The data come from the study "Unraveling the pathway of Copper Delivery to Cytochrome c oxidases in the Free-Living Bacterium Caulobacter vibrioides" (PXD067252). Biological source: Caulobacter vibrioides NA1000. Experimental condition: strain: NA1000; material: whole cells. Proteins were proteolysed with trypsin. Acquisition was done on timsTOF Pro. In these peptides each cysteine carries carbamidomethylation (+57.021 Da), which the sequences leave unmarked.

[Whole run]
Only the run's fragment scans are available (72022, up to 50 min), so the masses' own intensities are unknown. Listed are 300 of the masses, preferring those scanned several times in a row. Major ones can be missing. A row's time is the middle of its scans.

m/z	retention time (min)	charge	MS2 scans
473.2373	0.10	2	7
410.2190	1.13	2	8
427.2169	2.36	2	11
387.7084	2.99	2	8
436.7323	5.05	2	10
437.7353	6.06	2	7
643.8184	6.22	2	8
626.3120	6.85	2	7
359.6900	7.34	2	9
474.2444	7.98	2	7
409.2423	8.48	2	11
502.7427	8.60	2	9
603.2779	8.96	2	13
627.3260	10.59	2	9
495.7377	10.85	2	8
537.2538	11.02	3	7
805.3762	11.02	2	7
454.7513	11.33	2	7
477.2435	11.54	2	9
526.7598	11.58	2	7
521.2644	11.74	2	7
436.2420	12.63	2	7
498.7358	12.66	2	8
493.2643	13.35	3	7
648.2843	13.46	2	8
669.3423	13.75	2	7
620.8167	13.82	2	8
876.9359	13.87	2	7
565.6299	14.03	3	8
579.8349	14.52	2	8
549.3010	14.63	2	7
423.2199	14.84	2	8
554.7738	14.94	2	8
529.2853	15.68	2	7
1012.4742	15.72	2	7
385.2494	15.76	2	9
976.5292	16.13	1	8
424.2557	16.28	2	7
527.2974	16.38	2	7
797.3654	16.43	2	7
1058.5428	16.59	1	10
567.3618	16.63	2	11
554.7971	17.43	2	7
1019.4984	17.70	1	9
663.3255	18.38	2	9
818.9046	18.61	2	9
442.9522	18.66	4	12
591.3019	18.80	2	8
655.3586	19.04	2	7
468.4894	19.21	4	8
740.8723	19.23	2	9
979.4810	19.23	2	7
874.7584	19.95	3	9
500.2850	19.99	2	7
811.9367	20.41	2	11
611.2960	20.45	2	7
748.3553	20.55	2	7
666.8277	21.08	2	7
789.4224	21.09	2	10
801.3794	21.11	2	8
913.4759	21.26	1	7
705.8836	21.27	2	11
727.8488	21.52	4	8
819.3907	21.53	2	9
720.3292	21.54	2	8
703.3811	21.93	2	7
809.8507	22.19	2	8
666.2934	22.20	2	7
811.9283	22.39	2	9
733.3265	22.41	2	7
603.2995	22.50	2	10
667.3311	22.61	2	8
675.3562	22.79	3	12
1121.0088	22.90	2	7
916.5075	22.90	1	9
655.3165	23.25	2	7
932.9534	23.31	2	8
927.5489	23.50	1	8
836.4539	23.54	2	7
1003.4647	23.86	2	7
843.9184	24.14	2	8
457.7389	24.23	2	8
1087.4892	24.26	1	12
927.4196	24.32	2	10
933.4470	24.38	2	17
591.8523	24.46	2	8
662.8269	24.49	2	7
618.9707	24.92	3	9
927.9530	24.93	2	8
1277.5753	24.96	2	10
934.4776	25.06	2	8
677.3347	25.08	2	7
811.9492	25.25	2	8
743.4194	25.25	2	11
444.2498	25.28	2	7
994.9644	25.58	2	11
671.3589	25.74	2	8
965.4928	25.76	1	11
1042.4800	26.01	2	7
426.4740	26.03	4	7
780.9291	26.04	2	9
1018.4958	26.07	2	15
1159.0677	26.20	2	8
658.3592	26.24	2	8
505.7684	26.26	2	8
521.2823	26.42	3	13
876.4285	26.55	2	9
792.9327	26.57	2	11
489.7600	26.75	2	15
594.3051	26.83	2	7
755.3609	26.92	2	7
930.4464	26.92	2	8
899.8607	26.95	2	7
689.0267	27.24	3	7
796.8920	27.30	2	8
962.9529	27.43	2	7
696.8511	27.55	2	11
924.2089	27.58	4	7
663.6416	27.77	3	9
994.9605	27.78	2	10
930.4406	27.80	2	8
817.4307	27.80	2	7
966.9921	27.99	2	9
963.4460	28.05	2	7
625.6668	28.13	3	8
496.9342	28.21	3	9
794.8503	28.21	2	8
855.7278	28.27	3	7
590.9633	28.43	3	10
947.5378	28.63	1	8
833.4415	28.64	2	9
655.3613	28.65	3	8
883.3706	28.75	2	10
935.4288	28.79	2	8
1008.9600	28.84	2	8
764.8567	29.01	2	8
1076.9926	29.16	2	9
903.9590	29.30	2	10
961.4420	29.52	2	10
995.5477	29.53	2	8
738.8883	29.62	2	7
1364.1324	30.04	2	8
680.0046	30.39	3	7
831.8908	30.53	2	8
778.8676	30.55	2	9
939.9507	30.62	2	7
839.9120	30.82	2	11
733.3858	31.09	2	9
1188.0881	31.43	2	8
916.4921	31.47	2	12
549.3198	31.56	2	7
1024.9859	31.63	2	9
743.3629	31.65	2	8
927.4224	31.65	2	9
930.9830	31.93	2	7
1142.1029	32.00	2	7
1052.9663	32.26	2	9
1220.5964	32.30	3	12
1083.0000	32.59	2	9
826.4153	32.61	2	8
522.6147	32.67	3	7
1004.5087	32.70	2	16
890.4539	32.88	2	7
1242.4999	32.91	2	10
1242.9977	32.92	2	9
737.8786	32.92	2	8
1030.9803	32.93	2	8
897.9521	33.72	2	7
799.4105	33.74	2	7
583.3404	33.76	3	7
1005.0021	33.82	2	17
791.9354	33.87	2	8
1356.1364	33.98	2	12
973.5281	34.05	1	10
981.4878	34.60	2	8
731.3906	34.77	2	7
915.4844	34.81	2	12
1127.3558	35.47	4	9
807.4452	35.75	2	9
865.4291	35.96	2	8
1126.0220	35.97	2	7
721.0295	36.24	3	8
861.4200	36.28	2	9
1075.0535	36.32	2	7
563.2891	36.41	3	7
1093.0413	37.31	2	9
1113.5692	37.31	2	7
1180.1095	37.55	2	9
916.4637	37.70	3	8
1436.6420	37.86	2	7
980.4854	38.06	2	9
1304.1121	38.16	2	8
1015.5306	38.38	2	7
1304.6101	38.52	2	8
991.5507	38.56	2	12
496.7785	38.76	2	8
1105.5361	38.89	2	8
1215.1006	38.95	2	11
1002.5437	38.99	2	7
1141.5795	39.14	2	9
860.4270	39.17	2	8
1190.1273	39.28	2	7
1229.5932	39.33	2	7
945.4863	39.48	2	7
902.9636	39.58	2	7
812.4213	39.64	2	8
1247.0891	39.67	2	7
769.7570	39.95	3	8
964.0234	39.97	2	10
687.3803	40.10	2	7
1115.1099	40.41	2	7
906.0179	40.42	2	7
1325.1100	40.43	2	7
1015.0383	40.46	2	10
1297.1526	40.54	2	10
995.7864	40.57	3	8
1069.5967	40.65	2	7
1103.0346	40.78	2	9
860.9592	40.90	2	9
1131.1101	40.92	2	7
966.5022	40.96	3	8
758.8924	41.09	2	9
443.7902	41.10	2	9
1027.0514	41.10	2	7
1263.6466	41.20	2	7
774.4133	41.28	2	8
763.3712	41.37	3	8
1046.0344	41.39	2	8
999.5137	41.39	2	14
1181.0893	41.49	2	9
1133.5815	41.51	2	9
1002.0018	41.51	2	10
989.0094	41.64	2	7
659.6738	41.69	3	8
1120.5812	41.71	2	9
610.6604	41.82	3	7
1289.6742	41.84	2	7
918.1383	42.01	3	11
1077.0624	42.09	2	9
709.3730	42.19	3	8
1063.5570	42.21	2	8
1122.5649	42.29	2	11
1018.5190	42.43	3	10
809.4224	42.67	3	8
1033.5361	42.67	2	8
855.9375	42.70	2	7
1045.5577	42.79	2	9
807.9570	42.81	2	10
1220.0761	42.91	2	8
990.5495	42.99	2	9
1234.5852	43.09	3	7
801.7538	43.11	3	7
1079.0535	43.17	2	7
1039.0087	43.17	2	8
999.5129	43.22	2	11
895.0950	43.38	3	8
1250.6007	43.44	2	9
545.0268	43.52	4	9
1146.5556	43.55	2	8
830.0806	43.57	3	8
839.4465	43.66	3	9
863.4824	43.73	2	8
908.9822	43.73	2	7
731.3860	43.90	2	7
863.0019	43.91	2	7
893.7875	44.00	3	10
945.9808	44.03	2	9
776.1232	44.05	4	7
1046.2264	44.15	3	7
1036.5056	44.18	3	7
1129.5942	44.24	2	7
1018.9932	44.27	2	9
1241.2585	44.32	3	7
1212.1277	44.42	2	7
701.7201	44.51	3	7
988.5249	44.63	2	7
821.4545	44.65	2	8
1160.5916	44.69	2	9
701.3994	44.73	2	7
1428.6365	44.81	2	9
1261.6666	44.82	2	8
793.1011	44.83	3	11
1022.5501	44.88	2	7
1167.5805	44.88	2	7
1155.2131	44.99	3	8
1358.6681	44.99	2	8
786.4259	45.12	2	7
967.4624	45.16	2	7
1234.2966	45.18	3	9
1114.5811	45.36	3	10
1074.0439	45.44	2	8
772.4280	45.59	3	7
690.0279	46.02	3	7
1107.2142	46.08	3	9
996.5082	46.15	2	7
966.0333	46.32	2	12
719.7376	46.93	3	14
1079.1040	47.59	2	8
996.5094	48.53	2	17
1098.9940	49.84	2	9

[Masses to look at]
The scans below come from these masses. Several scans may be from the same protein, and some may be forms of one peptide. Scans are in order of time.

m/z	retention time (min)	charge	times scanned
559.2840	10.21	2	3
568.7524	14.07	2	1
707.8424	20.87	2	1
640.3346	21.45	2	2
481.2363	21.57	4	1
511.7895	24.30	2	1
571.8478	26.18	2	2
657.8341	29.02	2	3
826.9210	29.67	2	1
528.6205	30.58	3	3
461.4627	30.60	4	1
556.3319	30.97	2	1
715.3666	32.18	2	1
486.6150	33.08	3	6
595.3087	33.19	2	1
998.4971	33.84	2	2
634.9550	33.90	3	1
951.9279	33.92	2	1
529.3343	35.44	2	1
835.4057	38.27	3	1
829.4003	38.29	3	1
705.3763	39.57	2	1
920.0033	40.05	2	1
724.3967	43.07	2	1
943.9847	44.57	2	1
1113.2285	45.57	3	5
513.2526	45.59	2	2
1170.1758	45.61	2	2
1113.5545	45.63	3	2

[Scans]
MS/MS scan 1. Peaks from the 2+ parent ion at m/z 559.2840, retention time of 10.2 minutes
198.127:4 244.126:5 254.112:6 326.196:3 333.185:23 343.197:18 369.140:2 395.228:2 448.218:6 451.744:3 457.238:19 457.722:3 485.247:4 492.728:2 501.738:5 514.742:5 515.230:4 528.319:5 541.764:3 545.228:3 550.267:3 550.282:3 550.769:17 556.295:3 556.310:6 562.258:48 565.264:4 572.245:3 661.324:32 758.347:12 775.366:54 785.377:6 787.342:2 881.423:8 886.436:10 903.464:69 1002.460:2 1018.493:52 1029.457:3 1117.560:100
Proposed sequence: VDKNVNDGTR
Confidence: confident, 99%
Close rivals: none
Source protein: TonB-dependent receptor (CCNA_03574, A0A0H3CDQ6)
Marked peaks: y3 (333.185), y4 (448.218), y5 (562.258), y6 (661.324), y7 (775.366), y8 (903.464), y9 (1018.493), b3 (343.197), b4 (457.238), b5 (556.310), b7 (785.377), y5-NH3 (545.228), y7-NH3 (758.347), y8-NH3 (886.436), prec-H2O²⁺ (550.282), prec-NH3²⁺ (550.769), prec (1117.560)

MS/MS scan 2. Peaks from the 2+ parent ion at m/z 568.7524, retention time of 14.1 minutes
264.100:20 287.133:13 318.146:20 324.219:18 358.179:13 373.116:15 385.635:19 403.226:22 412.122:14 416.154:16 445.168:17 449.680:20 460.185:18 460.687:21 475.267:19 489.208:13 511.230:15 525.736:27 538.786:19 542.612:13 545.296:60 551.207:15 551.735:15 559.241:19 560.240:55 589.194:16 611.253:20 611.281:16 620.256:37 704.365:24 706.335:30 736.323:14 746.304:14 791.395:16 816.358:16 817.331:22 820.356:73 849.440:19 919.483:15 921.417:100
Proposed sequence: SQTDCAAVER
Confidence: fairly confident, 90%
Close rivals: none
Source protein: Tetratricopeptide repeat family protein (CCNA_02120, A0A0H3C9K2)
Marked peaks: y3 (403.226), y5 (545.296), y7 (820.356), y8 (921.417), y2-NH3 (287.133), prec-NH3²⁺ (560.240)

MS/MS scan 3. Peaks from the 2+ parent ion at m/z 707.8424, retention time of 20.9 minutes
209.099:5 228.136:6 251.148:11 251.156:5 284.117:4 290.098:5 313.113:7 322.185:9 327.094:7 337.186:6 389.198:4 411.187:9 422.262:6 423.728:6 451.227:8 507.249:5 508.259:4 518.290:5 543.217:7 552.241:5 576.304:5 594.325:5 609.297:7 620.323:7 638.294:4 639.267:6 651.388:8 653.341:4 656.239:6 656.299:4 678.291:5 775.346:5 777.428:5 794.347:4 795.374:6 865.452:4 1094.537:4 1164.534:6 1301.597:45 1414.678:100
Proposed sequence: LHAEGLGVSSDSDK
Confidence: confident, 99%
Close rivals: none
Source protein: Tetratricopeptide repeat family protein (CCNA_02120, A0A0H3C9K2)
Marked peaks: y8 (794.347), y12 (1164.534), y13 (1301.597), b2 (251.148), b3 (322.185), b4 (451.227), b5 (508.259), b8 (777.428), b9-H2O²⁺ (423.728), prec (1414.678), SSD internal (290.098)

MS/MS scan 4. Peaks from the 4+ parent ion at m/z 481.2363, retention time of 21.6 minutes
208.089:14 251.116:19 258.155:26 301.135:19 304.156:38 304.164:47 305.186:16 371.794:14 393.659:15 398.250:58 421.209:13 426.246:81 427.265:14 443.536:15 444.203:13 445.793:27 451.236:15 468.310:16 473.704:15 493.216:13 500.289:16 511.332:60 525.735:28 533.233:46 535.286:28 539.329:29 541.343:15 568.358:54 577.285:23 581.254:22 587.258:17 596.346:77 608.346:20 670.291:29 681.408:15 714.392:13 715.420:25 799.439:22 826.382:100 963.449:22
Proposed sequence: TRPALGFESHGVHNDER
Confidence: confident, 99%
Close rivals: none
Source protein: DUF1330 domain-containing protein (CCNA_01232, A0A0H3C8Y6)
Marked peaks: y2 (304.164), y4 (533.233), y5 (670.291), y7 (826.382), y8 (963.449), y9²⁺ (525.735), b2 (258.155), b4 (426.246), b5 (539.329), b6 (596.346), b11²⁺ (577.285), y8-NH3²⁺ (473.704), y10-H2O²⁺ (581.254), a4 (398.250), a5 (511.332), a6 (568.358)

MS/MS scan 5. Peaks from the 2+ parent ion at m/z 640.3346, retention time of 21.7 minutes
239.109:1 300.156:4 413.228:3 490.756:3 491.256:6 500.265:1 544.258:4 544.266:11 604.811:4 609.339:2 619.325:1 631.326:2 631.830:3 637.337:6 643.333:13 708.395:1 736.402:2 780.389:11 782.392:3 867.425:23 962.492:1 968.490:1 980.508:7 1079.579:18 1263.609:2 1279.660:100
Proposed sequence: AEVLSHVMTHR
Confidence: confident, 99%
Close rivals: none
Source protein: TetR family transcriptional regulator (CCNA_00770, A0A0H3C5I9)
Marked peaks: y3 (413.228), y4 (544.266), y5 (643.333), y6 (780.389), y8 (980.508), y8²⁺ (490.756), y9 (1079.579), y10²⁺ (604.811), b3 (300.156), b5 (500.265), b6 (637.337), b7 (736.402), b8 (867.425), b9 (968.490), y8-H2O (962.492), b6-H2O (619.325), a6 (609.339), prec-H2O²⁺ (631.326), prec-NH3²⁺ (631.830), prec (1279.660)

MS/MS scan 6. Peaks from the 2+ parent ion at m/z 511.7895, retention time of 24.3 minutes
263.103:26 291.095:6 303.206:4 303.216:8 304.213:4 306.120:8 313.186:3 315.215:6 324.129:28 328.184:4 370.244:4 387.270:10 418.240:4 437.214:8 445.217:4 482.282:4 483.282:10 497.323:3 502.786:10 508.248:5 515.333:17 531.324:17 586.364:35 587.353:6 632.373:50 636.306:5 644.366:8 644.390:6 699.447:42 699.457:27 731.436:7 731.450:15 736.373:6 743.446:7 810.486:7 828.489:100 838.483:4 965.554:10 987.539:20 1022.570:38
Proposed sequence: GHELAQVLR
Confidence: confident, 99%
Close rivals: none
Source protein: DUF2794 domain-containing protein (CCNA_03779, A0A0H3CCI8)
Marked peaks: y3 (387.270), y4 (515.333), y5 (586.364), y6 (699.447), y7 (828.489), y8 (965.554), y8²⁺ (483.282), b3 (324.129), b4 (437.214), b5 (508.248), b6 (636.306), y3-NH3 (370.244), y7-H2O (810.486), b3-H2O (306.120), prec-H2O²⁺ (502.786), prec (1022.570), LAQ internal (313.186)

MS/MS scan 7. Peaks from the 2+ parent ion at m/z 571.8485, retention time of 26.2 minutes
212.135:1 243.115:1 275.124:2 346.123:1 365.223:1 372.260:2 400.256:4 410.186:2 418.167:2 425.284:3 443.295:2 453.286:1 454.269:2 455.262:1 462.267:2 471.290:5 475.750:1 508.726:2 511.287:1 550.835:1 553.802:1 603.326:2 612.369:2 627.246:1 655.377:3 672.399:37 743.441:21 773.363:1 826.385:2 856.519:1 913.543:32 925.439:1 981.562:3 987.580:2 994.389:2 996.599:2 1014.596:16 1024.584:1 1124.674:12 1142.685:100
Proposed sequence: KTGLAPLSVTR
Confidence: confident, 99%
Close rivals: none
Source protein: NagC-family transcriptional regulator (CCNA_01870, A0A0H3C8D7)
Marked peaks: y4 (462.267), y6 (672.399), y7 (743.441), y8 (856.519), y9 (913.543), y10 (1014.596), b4 (400.256), b5 (471.290), y6-NH3 (655.377), y10-H2O (996.599), b2-H2O (212.135), b5-H2O (453.286), b5-NH3 (454.269), a4 (372.260), a5 (443.295), prec (1142.685)

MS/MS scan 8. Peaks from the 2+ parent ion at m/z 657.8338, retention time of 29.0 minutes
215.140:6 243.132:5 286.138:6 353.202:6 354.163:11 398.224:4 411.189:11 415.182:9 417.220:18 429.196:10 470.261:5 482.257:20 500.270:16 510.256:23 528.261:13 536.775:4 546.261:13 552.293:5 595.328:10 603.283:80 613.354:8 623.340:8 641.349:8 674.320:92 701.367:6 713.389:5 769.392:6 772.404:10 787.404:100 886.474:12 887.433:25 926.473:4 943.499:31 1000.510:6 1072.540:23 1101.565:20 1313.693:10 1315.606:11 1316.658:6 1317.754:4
Proposed sequence: ELEGVLAGEGQGR
Confidence: confident, 99%
Close rivals: none
Source protein: Small ribosomal subunit protein uS2 (rpsB, B8GWS3)
Marked peaks: y4 (417.220), y5 (546.261), y6 (603.283), y7 (674.320), y8 (787.404), y9 (886.474), y10 (943.499), y11 (1072.540), y11²⁺ (536.775), b2 (243.132), b4 (429.196), b5 (528.261), b6 (641.349), y8-H2O (769.392), y10-NH3 (926.473), b3-H2O (354.163), b4-H2O (411.189), b5-H2O (510.256), b6-H2O (623.340), a2 (215.140), a5 (500.270), a6 (613.354), EGV internal (286.138)

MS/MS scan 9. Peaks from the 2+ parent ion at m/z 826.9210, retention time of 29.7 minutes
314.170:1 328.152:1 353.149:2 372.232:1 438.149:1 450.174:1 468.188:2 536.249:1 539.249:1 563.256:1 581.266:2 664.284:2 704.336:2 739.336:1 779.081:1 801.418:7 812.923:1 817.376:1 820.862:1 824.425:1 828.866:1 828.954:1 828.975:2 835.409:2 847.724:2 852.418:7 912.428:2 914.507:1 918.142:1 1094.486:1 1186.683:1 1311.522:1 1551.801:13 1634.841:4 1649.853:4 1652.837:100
Proposed sequence: HGSADLSAIPGVASGGTR
Confidence: tentative, 60%
Close rivals: none
Source protein: Capsular polysaccharide biosynthesis protein (CCNA_01924, A0A0H3C935), if the peptide is right
Marked peaks: y9 (801.418), y10 (914.507), b5 (468.188), b6 (581.266), b8 (739.336), b9 (852.418), b5-H2O (450.174), b6-H2O (563.256), a9 (824.425), prec (1652.837)

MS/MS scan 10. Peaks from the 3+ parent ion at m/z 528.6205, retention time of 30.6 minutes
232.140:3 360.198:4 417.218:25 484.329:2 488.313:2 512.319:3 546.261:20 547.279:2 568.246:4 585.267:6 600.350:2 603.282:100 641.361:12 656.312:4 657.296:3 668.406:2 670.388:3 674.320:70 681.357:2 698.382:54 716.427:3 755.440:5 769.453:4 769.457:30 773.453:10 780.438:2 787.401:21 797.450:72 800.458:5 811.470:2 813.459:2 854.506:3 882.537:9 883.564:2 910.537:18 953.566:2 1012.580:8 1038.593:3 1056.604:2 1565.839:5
Compared with scan 8, this peptide measures about 269.19 Da heavier. Shared peaks include that scan's y4, y5, y6, y7 and y8. Moved by the same mass: scan 8's b2 to 512.319 (b4 here), b4 to 698.382 (b6 here), b5 to 797.450 (b7 here), b6 to 910.537 (b8 here).
Proposed sequence: LRELEGVLAGEGQGR
Confidence: confident, 99%
Close rivals: none
Source protein: Small ribosomal subunit protein uS2 (rpsB, B8GWS3)
Marked peaks: y2 (232.140), y3 (360.198), y4 (417.218), y5 (546.261), y6 (603.282), y7 (674.320), y8 (787.401), b4 (512.319), b5 (641.361), b6 (698.382), b7 (797.450), b8 (910.537), b10 (1038.593), y7-H2O (656.312), y7-NH3 (657.296), b6-NH3 (681.357), a6 (670.388), a7 (769.457), a8 (882.537)

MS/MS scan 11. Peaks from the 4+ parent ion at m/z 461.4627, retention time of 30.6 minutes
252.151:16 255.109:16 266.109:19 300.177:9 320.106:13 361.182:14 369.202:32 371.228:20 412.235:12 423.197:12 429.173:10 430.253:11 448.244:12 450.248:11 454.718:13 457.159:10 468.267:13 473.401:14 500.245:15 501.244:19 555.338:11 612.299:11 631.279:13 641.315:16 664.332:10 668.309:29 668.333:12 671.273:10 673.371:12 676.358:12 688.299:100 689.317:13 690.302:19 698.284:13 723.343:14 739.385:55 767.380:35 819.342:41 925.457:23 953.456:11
Proposed sequence: AWDRPAGGGGVMGMMHGR
Confidence: fairly confident, 90%
Close rivals: none
Source protein: Oxygen-dependent coproporphyrinogen-III oxidase (hemF, B8GZX1)
Marked peaks: y3 (369.202), y4 (500.245), y5 (631.279), y6 (688.299), y7 (819.342), y6-NH3 (671.273)

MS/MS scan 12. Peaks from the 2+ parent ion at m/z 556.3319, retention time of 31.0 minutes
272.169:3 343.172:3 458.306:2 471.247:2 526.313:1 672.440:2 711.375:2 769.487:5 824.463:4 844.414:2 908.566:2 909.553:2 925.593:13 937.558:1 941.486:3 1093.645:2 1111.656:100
Proposed sequence: ADRPTLGLLR
Confidence: confident, 99%
Close rivals: none
Source protein: NagC-family transcriptional regulator (CCNA_01870, A0A0H3C8D7)
Marked peaks: y4 (458.306), y6 (672.440), y7 (769.487), y8 (925.593), b3 (343.172), b7 (711.375), b8 (824.463), b9 (937.558), y8-NH3 (908.566), a9 (909.553), prec (1111.656)

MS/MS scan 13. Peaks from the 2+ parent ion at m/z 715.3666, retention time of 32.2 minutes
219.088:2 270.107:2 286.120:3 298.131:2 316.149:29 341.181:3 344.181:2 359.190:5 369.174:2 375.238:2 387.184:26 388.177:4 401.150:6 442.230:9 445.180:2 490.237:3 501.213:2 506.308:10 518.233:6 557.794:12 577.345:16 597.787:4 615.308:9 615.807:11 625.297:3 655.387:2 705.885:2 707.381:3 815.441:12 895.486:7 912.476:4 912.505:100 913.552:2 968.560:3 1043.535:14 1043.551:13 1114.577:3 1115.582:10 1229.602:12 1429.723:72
Proposed sequence: TVDAMPTHAAFLR
Confidence: confident, 99%
Close rivals: none
Source protein: Tryptophan halogenase (CCNA_02896, A0A0H3CBS9)
Marked peaks: y4 (506.308), y5 (577.345), y7 (815.441), y8 (912.505), y9 (1043.551), y10 (1114.577), y10²⁺ (557.794), y11 (1229.602), y11²⁺ (615.308), b3 (316.149), b4 (387.184), b5 (518.233), y8-NH3 (895.486), b4-H2O (369.174), a4 (359.190), prec (1429.723), y11²⁺ isotope (615.807)

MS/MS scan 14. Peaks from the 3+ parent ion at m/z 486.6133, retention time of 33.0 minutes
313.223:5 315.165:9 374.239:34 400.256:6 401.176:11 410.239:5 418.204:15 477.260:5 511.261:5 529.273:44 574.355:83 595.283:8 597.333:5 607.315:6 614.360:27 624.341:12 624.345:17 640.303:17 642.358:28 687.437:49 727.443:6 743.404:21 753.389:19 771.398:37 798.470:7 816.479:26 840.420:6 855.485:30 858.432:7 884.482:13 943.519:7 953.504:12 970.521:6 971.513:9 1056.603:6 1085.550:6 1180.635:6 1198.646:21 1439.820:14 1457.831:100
Proposed sequence: ERDKLELSLGGIK
Confidence: confident, 99%
Close rivals: none
Source protein: Small ribosomal subunit protein uS2 (rpsB, B8GWS3)
Marked peaks: y4 (374.239), y6 (574.355), y7 (687.437), y8 (816.479), b3 (401.176), b4 (529.273), b5 (642.358), b6 (771.398), b7 (884.482), b8 (971.513), b11 (1198.646), y8-H2O (798.470), b4-H2O (511.261), b5-H2O (624.345), b6-H2O (753.389), b8-H2O (953.504), b8-H2O²⁺ (477.260), b11-H2O (1180.635), a5 (614.360), a6 (743.404), a8 (943.519), prec (1457.831), SLGG internal (315.165)

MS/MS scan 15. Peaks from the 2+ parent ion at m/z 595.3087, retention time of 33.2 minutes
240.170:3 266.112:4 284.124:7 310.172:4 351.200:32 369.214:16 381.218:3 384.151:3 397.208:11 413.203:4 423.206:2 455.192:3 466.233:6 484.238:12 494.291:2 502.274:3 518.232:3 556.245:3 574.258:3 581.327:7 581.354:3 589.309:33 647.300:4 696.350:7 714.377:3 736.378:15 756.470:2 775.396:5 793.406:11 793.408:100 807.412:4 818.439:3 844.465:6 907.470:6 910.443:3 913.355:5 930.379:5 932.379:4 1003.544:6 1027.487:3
Proposed sequence: EGPIPDSLAYK
Confidence: confident, 99%
Close rivals: none
Source protein: Tryptophan halogenase (CCNA_02896, A0A0H3CBS9)
Marked peaks: y2 (310.172), y3 (381.218), y4 (494.291), y5 (581.327), y6 (696.350), y7 (793.408), y9 (1003.544), y9²⁺ (502.274), b3 (284.124), b4 (397.208), y7-H2O (775.396), b3-H2O (266.112), a4 (369.214), IPDS internal (413.203), PDSLA internal (484.238), PDSLAY internal (647.300)
Apparently also in the isolation window: YGYAFPPGYR/2 at m/z 595.78, with b4 (455.192), y5 (589.309), y6 (736.378), y7 (807.412)

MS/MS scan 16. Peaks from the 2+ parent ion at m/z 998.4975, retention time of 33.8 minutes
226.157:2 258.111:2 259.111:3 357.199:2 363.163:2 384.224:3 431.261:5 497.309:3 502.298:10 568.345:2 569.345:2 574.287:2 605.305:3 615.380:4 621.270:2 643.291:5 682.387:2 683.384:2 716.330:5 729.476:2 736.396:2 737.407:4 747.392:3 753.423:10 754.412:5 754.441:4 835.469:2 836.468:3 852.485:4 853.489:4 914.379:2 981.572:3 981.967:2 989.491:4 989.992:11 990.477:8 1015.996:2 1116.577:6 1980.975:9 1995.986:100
Proposed sequence: QETFNLFANNNTTTRPK
Confidence: tentative, 60%
Close rivals: none
Source protein: TonB-dependent receptor (CCNA_03574, A0A0H3CDQ6), if the peptide is right
Marked peaks: y10 (1116.577), b2 (258.111), y2-H2O (226.157), b6-NH3 (716.330), prec-H2O²⁺ (989.491), prec-NH3²⁺ (989.992), prec (1995.986)

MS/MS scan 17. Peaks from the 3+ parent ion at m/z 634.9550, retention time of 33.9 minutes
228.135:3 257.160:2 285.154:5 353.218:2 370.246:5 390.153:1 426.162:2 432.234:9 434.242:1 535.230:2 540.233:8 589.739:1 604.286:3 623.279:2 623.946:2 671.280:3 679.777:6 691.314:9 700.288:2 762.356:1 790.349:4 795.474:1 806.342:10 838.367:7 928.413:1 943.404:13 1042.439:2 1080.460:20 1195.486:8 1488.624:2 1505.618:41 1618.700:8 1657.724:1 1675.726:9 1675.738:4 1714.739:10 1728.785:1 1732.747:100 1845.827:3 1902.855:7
Proposed sequence: GIGGIFYDHHDSGDWAR
Confidence: confident, 99%
Close rivals: none
Source protein: Oxygen-dependent coproporphyrinogen-III oxidase (hemF, B8GZX1)
Marked peaks: y3 (432.234), y5 (604.286), y6 (691.314), y7 (806.342), y8 (943.404), y9 (1080.460), y10 (1195.486), y11²⁺ (679.777), y12 (1505.618), y13 (1618.700), y14 (1675.726), y14²⁺ (838.367), y15 (1732.747), y16 (1845.827), b3 (228.135), b4 (285.154), y10-NH3²⁺ (589.739), y15-H2O (1714.739), a4 (257.160), prec (1902.855), DHH internal (390.153)

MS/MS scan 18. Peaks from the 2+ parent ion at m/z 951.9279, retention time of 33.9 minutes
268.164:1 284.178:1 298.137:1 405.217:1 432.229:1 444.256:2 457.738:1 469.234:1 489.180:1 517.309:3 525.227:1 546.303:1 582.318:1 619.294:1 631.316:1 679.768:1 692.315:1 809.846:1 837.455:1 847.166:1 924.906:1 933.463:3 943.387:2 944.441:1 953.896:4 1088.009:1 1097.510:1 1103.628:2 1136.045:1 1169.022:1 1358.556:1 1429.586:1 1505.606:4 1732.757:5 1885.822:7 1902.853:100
Same neutral mass as scan 17, at another charge and at about the same time. Shared peaks include that scan's y3, y8, y11²⁺, y12 and y15.
Proposed sequence: GIGGIFYDHHDSGDWAR
Confidence: fairly confident, 90%
Close rivals: none
Source protein: Oxygen-dependent coproporphyrinogen-III oxidase (hemF, B8GZX1)
Marked peaks: y3 (432.229), y8 (943.387), y11 (1358.556), y11²⁺ (679.768), y12 (1505.606), y13²⁺ (809.846), y15 (1732.757), b10 (1097.510)

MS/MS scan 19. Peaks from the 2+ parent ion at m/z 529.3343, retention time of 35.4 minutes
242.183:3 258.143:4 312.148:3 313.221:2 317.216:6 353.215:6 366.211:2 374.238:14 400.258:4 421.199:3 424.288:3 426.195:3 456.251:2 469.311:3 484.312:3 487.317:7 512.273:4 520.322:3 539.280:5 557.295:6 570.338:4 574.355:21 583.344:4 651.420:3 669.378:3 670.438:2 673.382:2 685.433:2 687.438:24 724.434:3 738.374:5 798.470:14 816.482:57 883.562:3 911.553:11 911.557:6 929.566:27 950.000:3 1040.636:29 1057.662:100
Against scan 14, this peptide measures about 400.16 Da lighter. Shared peaks include that scan's y4, y6, y7 and y8. Shifted by that mass: that scan's b7 to 484.312 (b4 here), b11 to 798.470 (b8 here).
Proposed sequence: KLELSLGGIK
Confidence: confident, 99%
Close rivals: none
Source protein: Small ribosomal subunit protein uS2 (rpsB, B8GWS3)
Marked peaks: y3 (317.216), y4 (374.238), y5 (487.317), y6 (574.355), y7 (687.438), y8 (816.482), y9 (929.566), b2 (242.183), b4 (484.312), b8 (798.470), b9 (911.557), b3-H2O (353.215), a9 (883.562), prec-H2O²⁺ (520.322), prec (1057.662), SLG internal (258.143)

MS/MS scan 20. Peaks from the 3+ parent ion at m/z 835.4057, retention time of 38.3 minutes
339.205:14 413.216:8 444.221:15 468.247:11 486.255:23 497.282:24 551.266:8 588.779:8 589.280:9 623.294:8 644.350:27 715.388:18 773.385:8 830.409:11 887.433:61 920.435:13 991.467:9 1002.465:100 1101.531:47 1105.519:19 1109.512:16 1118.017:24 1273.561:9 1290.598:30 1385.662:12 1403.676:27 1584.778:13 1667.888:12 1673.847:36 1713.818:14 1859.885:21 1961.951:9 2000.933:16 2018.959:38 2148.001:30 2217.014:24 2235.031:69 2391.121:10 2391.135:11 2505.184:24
Proposed sequence: LGVSEGTFEANANLVDGDAFGGHVK
Confidence: tentative, 50%
Close rivals: IGVSEGTFEANANLVDGDAFGGHVK, tentative, 50%
Leucine and isoleucine cannot be told apart here.
Source protein: TonB-dependent receptor (CCNA_03574, A0A0H3CDQ6)
Marked peaks under the best match: y5 (497.282), y6 (644.350), y7 (715.388), y8 (830.409), y9 (887.433), y9²⁺ (444.221), y10 (1002.465), y11 (1101.531), y11²⁺ (551.266), y16 (1584.778), y17 (1713.818), y19 (1961.951), y20 (2018.959), y21 (2148.001), y22 (2235.031), y22²⁺ (1118.017), y24 (2391.121), b5 (486.255), b9 (920.435), b10 (991.467), b11 (1105.519), b13 (1290.598), b14 (1403.676), y20-H2O (2000.933), y22-H2O (2217.014), y22-NH3²⁺ (1109.512), b4-H2O (339.205), b5-H2O (468.247), b8-H2O (773.385), b13-NH3 (1273.561), b14-H2O (1385.662), NANL internal (413.216)

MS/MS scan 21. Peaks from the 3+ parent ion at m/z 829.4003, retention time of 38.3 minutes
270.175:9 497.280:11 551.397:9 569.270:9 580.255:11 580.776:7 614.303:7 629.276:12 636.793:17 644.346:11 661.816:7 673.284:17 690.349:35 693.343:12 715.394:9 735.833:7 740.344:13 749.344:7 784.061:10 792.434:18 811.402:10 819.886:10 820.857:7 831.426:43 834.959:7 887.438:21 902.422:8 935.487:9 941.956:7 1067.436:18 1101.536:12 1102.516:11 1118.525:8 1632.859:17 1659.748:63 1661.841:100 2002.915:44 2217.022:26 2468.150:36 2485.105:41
Proposed sequence: LGVSEGT(-18.01)FEANANLVDGDAFGGHVK
Confidence: doubtful, 10%
Close rivals: LGVS(-18.01)EGTFEANANLVDGDAFGGHVK, doubtful, 10%; IGVSEGT(-18.01)FEANANLVDGDAFGGHVK, doubtful, 5%; LGVSE(-18.01)GTFEANANLVDGDAFGGHVK, doubtful, 5%
Source protein: TonB-dependent receptor (CCNA_03574, A0A0H3CDQ6), if the peptide is right
Marked peaks under the best match: y5 (497.280), y6 (644.346), y7 (715.394), y9 (887.438), y11 (1101.536), y22 (2217.022), b9 (902.422)

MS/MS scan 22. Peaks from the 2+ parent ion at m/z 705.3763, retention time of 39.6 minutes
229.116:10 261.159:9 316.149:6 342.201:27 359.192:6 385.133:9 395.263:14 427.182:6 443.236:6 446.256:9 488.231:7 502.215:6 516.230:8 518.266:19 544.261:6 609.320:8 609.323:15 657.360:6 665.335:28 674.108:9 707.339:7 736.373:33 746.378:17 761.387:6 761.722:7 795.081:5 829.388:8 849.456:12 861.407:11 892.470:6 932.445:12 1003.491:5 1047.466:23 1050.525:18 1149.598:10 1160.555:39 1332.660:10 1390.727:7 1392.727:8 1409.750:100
Proposed sequence: LFVSNLAFGGATGR
Confidence: fairly confident, 90%
Close rivals: none
Source protein: TonB-dependent receptor (CCNA_03574, A0A0H3CDQ6)
Marked peaks: y6 (518.266), y7 (665.335), y8 (736.373), y9 (849.456), y11 (1050.525), y12 (1149.598), b2 (261.159), y5-H2O (443.236), b6-NH3 (657.360), prec (1409.750)
Apparently also in the isolation window: IDLVESEGILDADHYGLEK/3 at m/z 706.02, with b2 (229.116), b3 (342.201), y4 (446.256), y5 (609.323), y6 (746.378), y7 (861.407), y8 (932.445), y9 (1047.466), y10 (1160.555)

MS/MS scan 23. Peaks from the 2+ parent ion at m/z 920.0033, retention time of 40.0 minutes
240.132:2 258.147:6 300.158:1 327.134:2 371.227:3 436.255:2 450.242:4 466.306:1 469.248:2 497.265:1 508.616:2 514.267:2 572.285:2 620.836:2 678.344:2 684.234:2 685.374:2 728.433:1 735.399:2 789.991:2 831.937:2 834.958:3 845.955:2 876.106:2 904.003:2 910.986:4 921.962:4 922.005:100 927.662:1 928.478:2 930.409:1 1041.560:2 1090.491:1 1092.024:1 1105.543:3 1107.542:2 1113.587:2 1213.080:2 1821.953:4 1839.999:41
Proposed sequence: AVSLIDKAETVYVAGFR
Confidence: fairly confident, 90%
Close rivals: none
Source protein: Transcriptional regulator IolR (iolR, A0A0H3C954)
Marked peaks: y4 (450.242), y11²⁺ (620.836), y12²⁺ (678.344), y15²⁺ (834.958), b3 (258.147), b4 (371.227), b3-H2O (240.132), b5-H2O (466.306), prec-H2O²⁺ (910.986)

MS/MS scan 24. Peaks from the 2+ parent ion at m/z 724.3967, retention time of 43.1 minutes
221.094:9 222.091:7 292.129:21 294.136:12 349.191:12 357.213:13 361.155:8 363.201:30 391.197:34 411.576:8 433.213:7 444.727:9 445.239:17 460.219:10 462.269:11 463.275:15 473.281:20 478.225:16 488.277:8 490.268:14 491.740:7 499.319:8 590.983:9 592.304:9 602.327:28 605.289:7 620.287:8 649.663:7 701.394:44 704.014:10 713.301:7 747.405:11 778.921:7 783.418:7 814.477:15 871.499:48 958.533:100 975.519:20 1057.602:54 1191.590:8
Proposed sequence: YGAVVSGLVEALGGR
Confidence: confident, 99%
Close rivals: none
Source protein: DUF1330 domain-containing protein (CCNA_01232, A0A0H3C8Y6)
Marked peaks: y5 (473.281), y6 (602.327), y7 (701.394), y8 (814.477), y9 (871.499), y10 (958.533), y11 (1057.602), b2 (221.094), b3 (292.129), b4 (391.197), b5 (490.268), b8 (747.405), b10 (975.519), a4 (363.201), a5 (462.269), AVVS internal (357.213)

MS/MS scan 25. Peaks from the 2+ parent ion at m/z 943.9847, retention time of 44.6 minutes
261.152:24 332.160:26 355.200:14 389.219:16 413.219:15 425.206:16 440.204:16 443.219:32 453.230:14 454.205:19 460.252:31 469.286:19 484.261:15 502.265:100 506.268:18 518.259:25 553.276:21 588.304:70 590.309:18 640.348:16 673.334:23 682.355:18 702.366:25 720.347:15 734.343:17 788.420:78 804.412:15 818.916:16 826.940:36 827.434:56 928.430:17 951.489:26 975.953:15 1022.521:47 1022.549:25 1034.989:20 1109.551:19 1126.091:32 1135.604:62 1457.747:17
Proposed sequence: SFPVASYLAYSLQQANK
Confidence: confident, 99%
Close rivals: none
Source protein: Transcriptional regulator IolR (iolR, A0A0H3C954)
Marked peaks: y2 (261.152), y4 (460.252), y5 (588.304), y7 (788.420), y8 (951.489), y9 (1022.521), y10 (1135.604), y15²⁺ (826.940), b3 (332.160), b5 (502.265), y4-NH3 (443.219), b4-H2O (413.219), b5-H2O (484.261), b7-H2O (734.343), PVASY internal (518.259), y15²⁺ isotope (827.434)

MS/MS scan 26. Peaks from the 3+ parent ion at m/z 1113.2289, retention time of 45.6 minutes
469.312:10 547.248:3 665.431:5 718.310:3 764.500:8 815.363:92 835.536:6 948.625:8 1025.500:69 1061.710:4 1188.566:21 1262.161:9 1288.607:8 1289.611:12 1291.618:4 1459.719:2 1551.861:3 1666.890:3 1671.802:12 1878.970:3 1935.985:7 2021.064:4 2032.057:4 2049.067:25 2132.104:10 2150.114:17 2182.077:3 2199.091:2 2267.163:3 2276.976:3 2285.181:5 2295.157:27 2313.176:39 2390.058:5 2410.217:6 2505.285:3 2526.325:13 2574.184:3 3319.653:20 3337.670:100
Proposed sequence: KLNIPVVAILDTNCDPDGITYPIPGNDDAAR
Confidence: confident, 99%
Close rivals: none
Source protein: Small ribosomal subunit protein uS2 (rpsB, B8GWS3)
Marked peaks: y5 (547.248), y7 (718.310), y8 (815.363), y10 (1025.500), y11 (1188.566), y12 (1289.611), y14 (1459.719), y16 (1671.802), y21 (2276.976), y22 (2390.058), y24 (2574.184), b4 (469.312), b6 (665.431), b7 (764.500), b8 (835.536), b9 (948.625), b10 (1061.710), b14 (1551.861), b15 (1666.890), b17 (1878.970), b18 (1935.985), b19 (2049.067), b20 (2150.114), b21 (2313.176), b22 (2410.217), b23²⁺ (1262.161), b19-NH3 (2032.057), b20-H2O (2132.104), b21-H2O (2295.157), b23-H2O (2505.285), a19 (2021.064), a21 (2285.181), prec (3337.670)

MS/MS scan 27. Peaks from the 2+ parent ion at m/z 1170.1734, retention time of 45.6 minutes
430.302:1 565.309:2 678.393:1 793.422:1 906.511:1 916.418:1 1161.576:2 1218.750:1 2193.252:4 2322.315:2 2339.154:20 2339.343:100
Proposed sequence: SNIHIIDLSQSIPLLHQALVK
Confidence: fairly confident, 90%
Close rivals: none
Source protein: Small ribosomal subunit protein uS2 (rpsB, B8GWS3)
Marked peaks: y4 (430.302), y11 (1218.750), b5 (565.309), b6 (678.393), b7 (793.422), b8 (906.511), b20 (2193.252), prec (2339.343)

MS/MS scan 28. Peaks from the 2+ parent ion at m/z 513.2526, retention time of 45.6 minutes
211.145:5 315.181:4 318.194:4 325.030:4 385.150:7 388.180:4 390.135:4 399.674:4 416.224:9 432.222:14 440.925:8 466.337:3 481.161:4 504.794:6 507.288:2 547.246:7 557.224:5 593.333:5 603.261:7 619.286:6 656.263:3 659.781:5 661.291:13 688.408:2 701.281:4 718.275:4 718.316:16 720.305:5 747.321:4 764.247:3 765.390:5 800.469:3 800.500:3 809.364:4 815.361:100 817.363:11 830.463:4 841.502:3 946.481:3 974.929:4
Compared with scan 26, this peptide measures about 2312.17 Da lighter. Shared peaks include that scan's y5, y7 and y8.
Proposed sequence: PIPGNDDAAR
Confidence: confident, 99%
Close rivals: none
Source protein: Small ribosomal subunit protein uS2 (rpsB, B8GWS3)
Marked peaks: y4 (432.222), y5 (547.246), y6 (661.291), y7 (718.316), y8 (815.361), b2 (211.145), y7-NH3 (701.281), y8-NH3²⁺ (399.674)

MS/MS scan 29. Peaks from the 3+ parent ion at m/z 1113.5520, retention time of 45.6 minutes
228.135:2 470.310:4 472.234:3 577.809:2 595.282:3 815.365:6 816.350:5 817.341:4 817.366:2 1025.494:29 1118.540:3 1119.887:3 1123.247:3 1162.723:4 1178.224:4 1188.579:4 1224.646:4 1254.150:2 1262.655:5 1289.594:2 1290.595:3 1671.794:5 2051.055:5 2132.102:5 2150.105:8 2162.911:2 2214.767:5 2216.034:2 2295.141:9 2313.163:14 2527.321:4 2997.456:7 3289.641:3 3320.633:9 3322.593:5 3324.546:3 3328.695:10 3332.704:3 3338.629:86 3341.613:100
Proposed sequence: KLNIPVVAILDTNCDPDGITYPIPGNDDAAR at M+1
Confidence: doubtful, 35%
Close rivals: KLNIPVVAILDTN(+0.98)CDPDGITYPIPGNDDAAR, doubtful, 10%; KLN(+0.98)IPVVAILDTNCDPDGITYPIPGNDDAAR, doubtful, 10%
Source protein: Small ribosomal subunit protein uS2 (rpsB, B8GWS3), if the peptide is right
Marked peaks under the best match: y8 (815.365), y10 (1025.494), y11 (1188.579), y12 (1289.594), y16 (1671.794), b20 (2150.105), b21 (2313.163), b20-H2O (2132.102), b21-H2O (2295.141), y12 isotope (1290.595)

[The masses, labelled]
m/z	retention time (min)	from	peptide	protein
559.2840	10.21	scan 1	VDKNVNDGTR	TonB-dependent receptor (A0A0H3CDQ6)
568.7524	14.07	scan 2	SQTDCAAVER	Tetratricopeptide repeat family protein (A0A0H3C9K2)
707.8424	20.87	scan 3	LHAEGLGVSSDSDK	Tetratricopeptide repeat family protein (A0A0H3C9K2)
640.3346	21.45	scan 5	AEVLSHVMTHR	TetR family transcriptional regulator (A0A0H3C5I9)
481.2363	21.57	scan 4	TRPALGFESHGVHNDER	DUF1330 domain-containing protein (A0A0H3C8Y6)
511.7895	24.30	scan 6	GHELAQVLR	DUF2794 domain-containing protein (A0A0H3CCI8)
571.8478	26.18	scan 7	KTGLAPLSVTR	NagC-family transcriptional regulator (A0A0H3C8D7)
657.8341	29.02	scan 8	ELEGVLAGEGQGR	rpsB
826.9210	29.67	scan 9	HGSADLSAIPGVASGGTR (uncertain)	Capsular polysaccharide biosynthesis protein (A0A0H3C935), if the peptide is right
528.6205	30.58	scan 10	LRELEGVLAGEGQGR	rpsB
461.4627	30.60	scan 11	AWDRPAGGGGVMGMMHGR	hemF
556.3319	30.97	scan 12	ADRPTLGLLR	NagC-family transcriptional regulator (A0A0H3C8D7)
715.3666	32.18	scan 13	TVDAMPTHAAFLR	Tryptophan halogenase (A0A0H3CBS9)
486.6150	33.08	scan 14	ERDKLELSLGGIK	rpsB
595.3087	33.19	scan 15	EGPIPDSLAYK	Tryptophan halogenase (A0A0H3CBS9)
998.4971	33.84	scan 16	QETFNLFANNNTTTRPK (uncertain)	TonB-dependent receptor (A0A0H3CDQ6), if the peptide is right
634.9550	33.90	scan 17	GIGGIFYDHHDSGDWAR	hemF
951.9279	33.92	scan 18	GIGGIFYDHHDSGDWAR	hemF
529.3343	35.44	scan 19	KLELSLGGIK	rpsB
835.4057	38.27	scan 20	LGVSEGTFEANANLVDGDAFGGHVK (I or L uncertain)	TonB-dependent receptor (A0A0H3CDQ6)
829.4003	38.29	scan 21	LGVSEGT(-18.01)FEANANLVDGDAFGGHVK (only a guess)	TonB-dependent receptor (A0A0H3CDQ6), if the peptide is right
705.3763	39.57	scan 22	LFVSNLAFGGATGR	TonB-dependent receptor (A0A0H3CDQ6)
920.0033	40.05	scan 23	AVSLIDKAETVYVAGFR	iolR
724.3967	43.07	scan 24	YGAVVSGLVEALGGR	DUF1330 domain-containing protein (A0A0H3C8Y6)
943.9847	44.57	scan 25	SFPVASYLAYSLQQANK	iolR
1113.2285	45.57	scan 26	KLNIPVVAILDTNCDPDGITYPIPGNDDAAR	rpsB
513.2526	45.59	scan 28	PIPGNDDAAR	rpsB
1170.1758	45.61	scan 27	SNIHIIDLSQSIPLLHQALVK	rpsB
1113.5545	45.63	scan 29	KLNIPVVAILDTNCDPDGITYPIPGNDDAAR at M+1 (only a guess)	rpsB, if the peptide is right

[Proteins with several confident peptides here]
- Scans 1, 20 and 22: 3 peptides of TonB-dependent receptor (CCNA_03574, A0A0H3CDQ6). These scans cover residues 179-203, 238-247 and 714-727 of its 800 residues. Scans 16 and 21 may belong here too.
- Scans 2 and 3: 2 peptides of Tetratricopeptide repeat family protein (CCNA_02120, A0A0H3C9K2). These scans cover residues 28-37 and 198-211 of its 322 residues.
- Scans 4 and 24: 2 peptides of DUF1330 domain-containing protein (CCNA_01232, A0A0H3C8Y6). These scans cover residues 57-71 and 132-148 of its 159 residues.
- Scans 7 and 12: 2 peptides of NagC-family transcriptional regulator (CCNA_01870, A0A0H3C8D7). These scans cover residues 47-57 and 262-271 of its 384 residues.
- Scans 8, 10, 14, 19, 26, 27 and 28: 7 peptides of Small ribosomal subunit protein uS2 (rpsB, B8GWS3). These scans cover residues 38-58, 116-130, 141-153 and 179-209 of its 268 residues. Scan 29 may belong here too.
- Scans 11, 17 and 18: 2 peptides of Oxygen-dependent coproporphyrinogen-III oxidase (hemF, B8GZX1). These scans cover residues 52-69 and 196-212 of its 290 residues.
- Scans 13 and 15: 2 peptides of Tryptophan halogenase (CCNA_02896, A0A0H3CBS9). These scans cover residues 408-418 and 481-493 of its 502 residues.
- Scans 23 and 25: 2 peptides of Transcriptional regulator IolR (iolR, A0A0H3C954). These scans cover residues 145-161 and 163-179 of its 291 residues.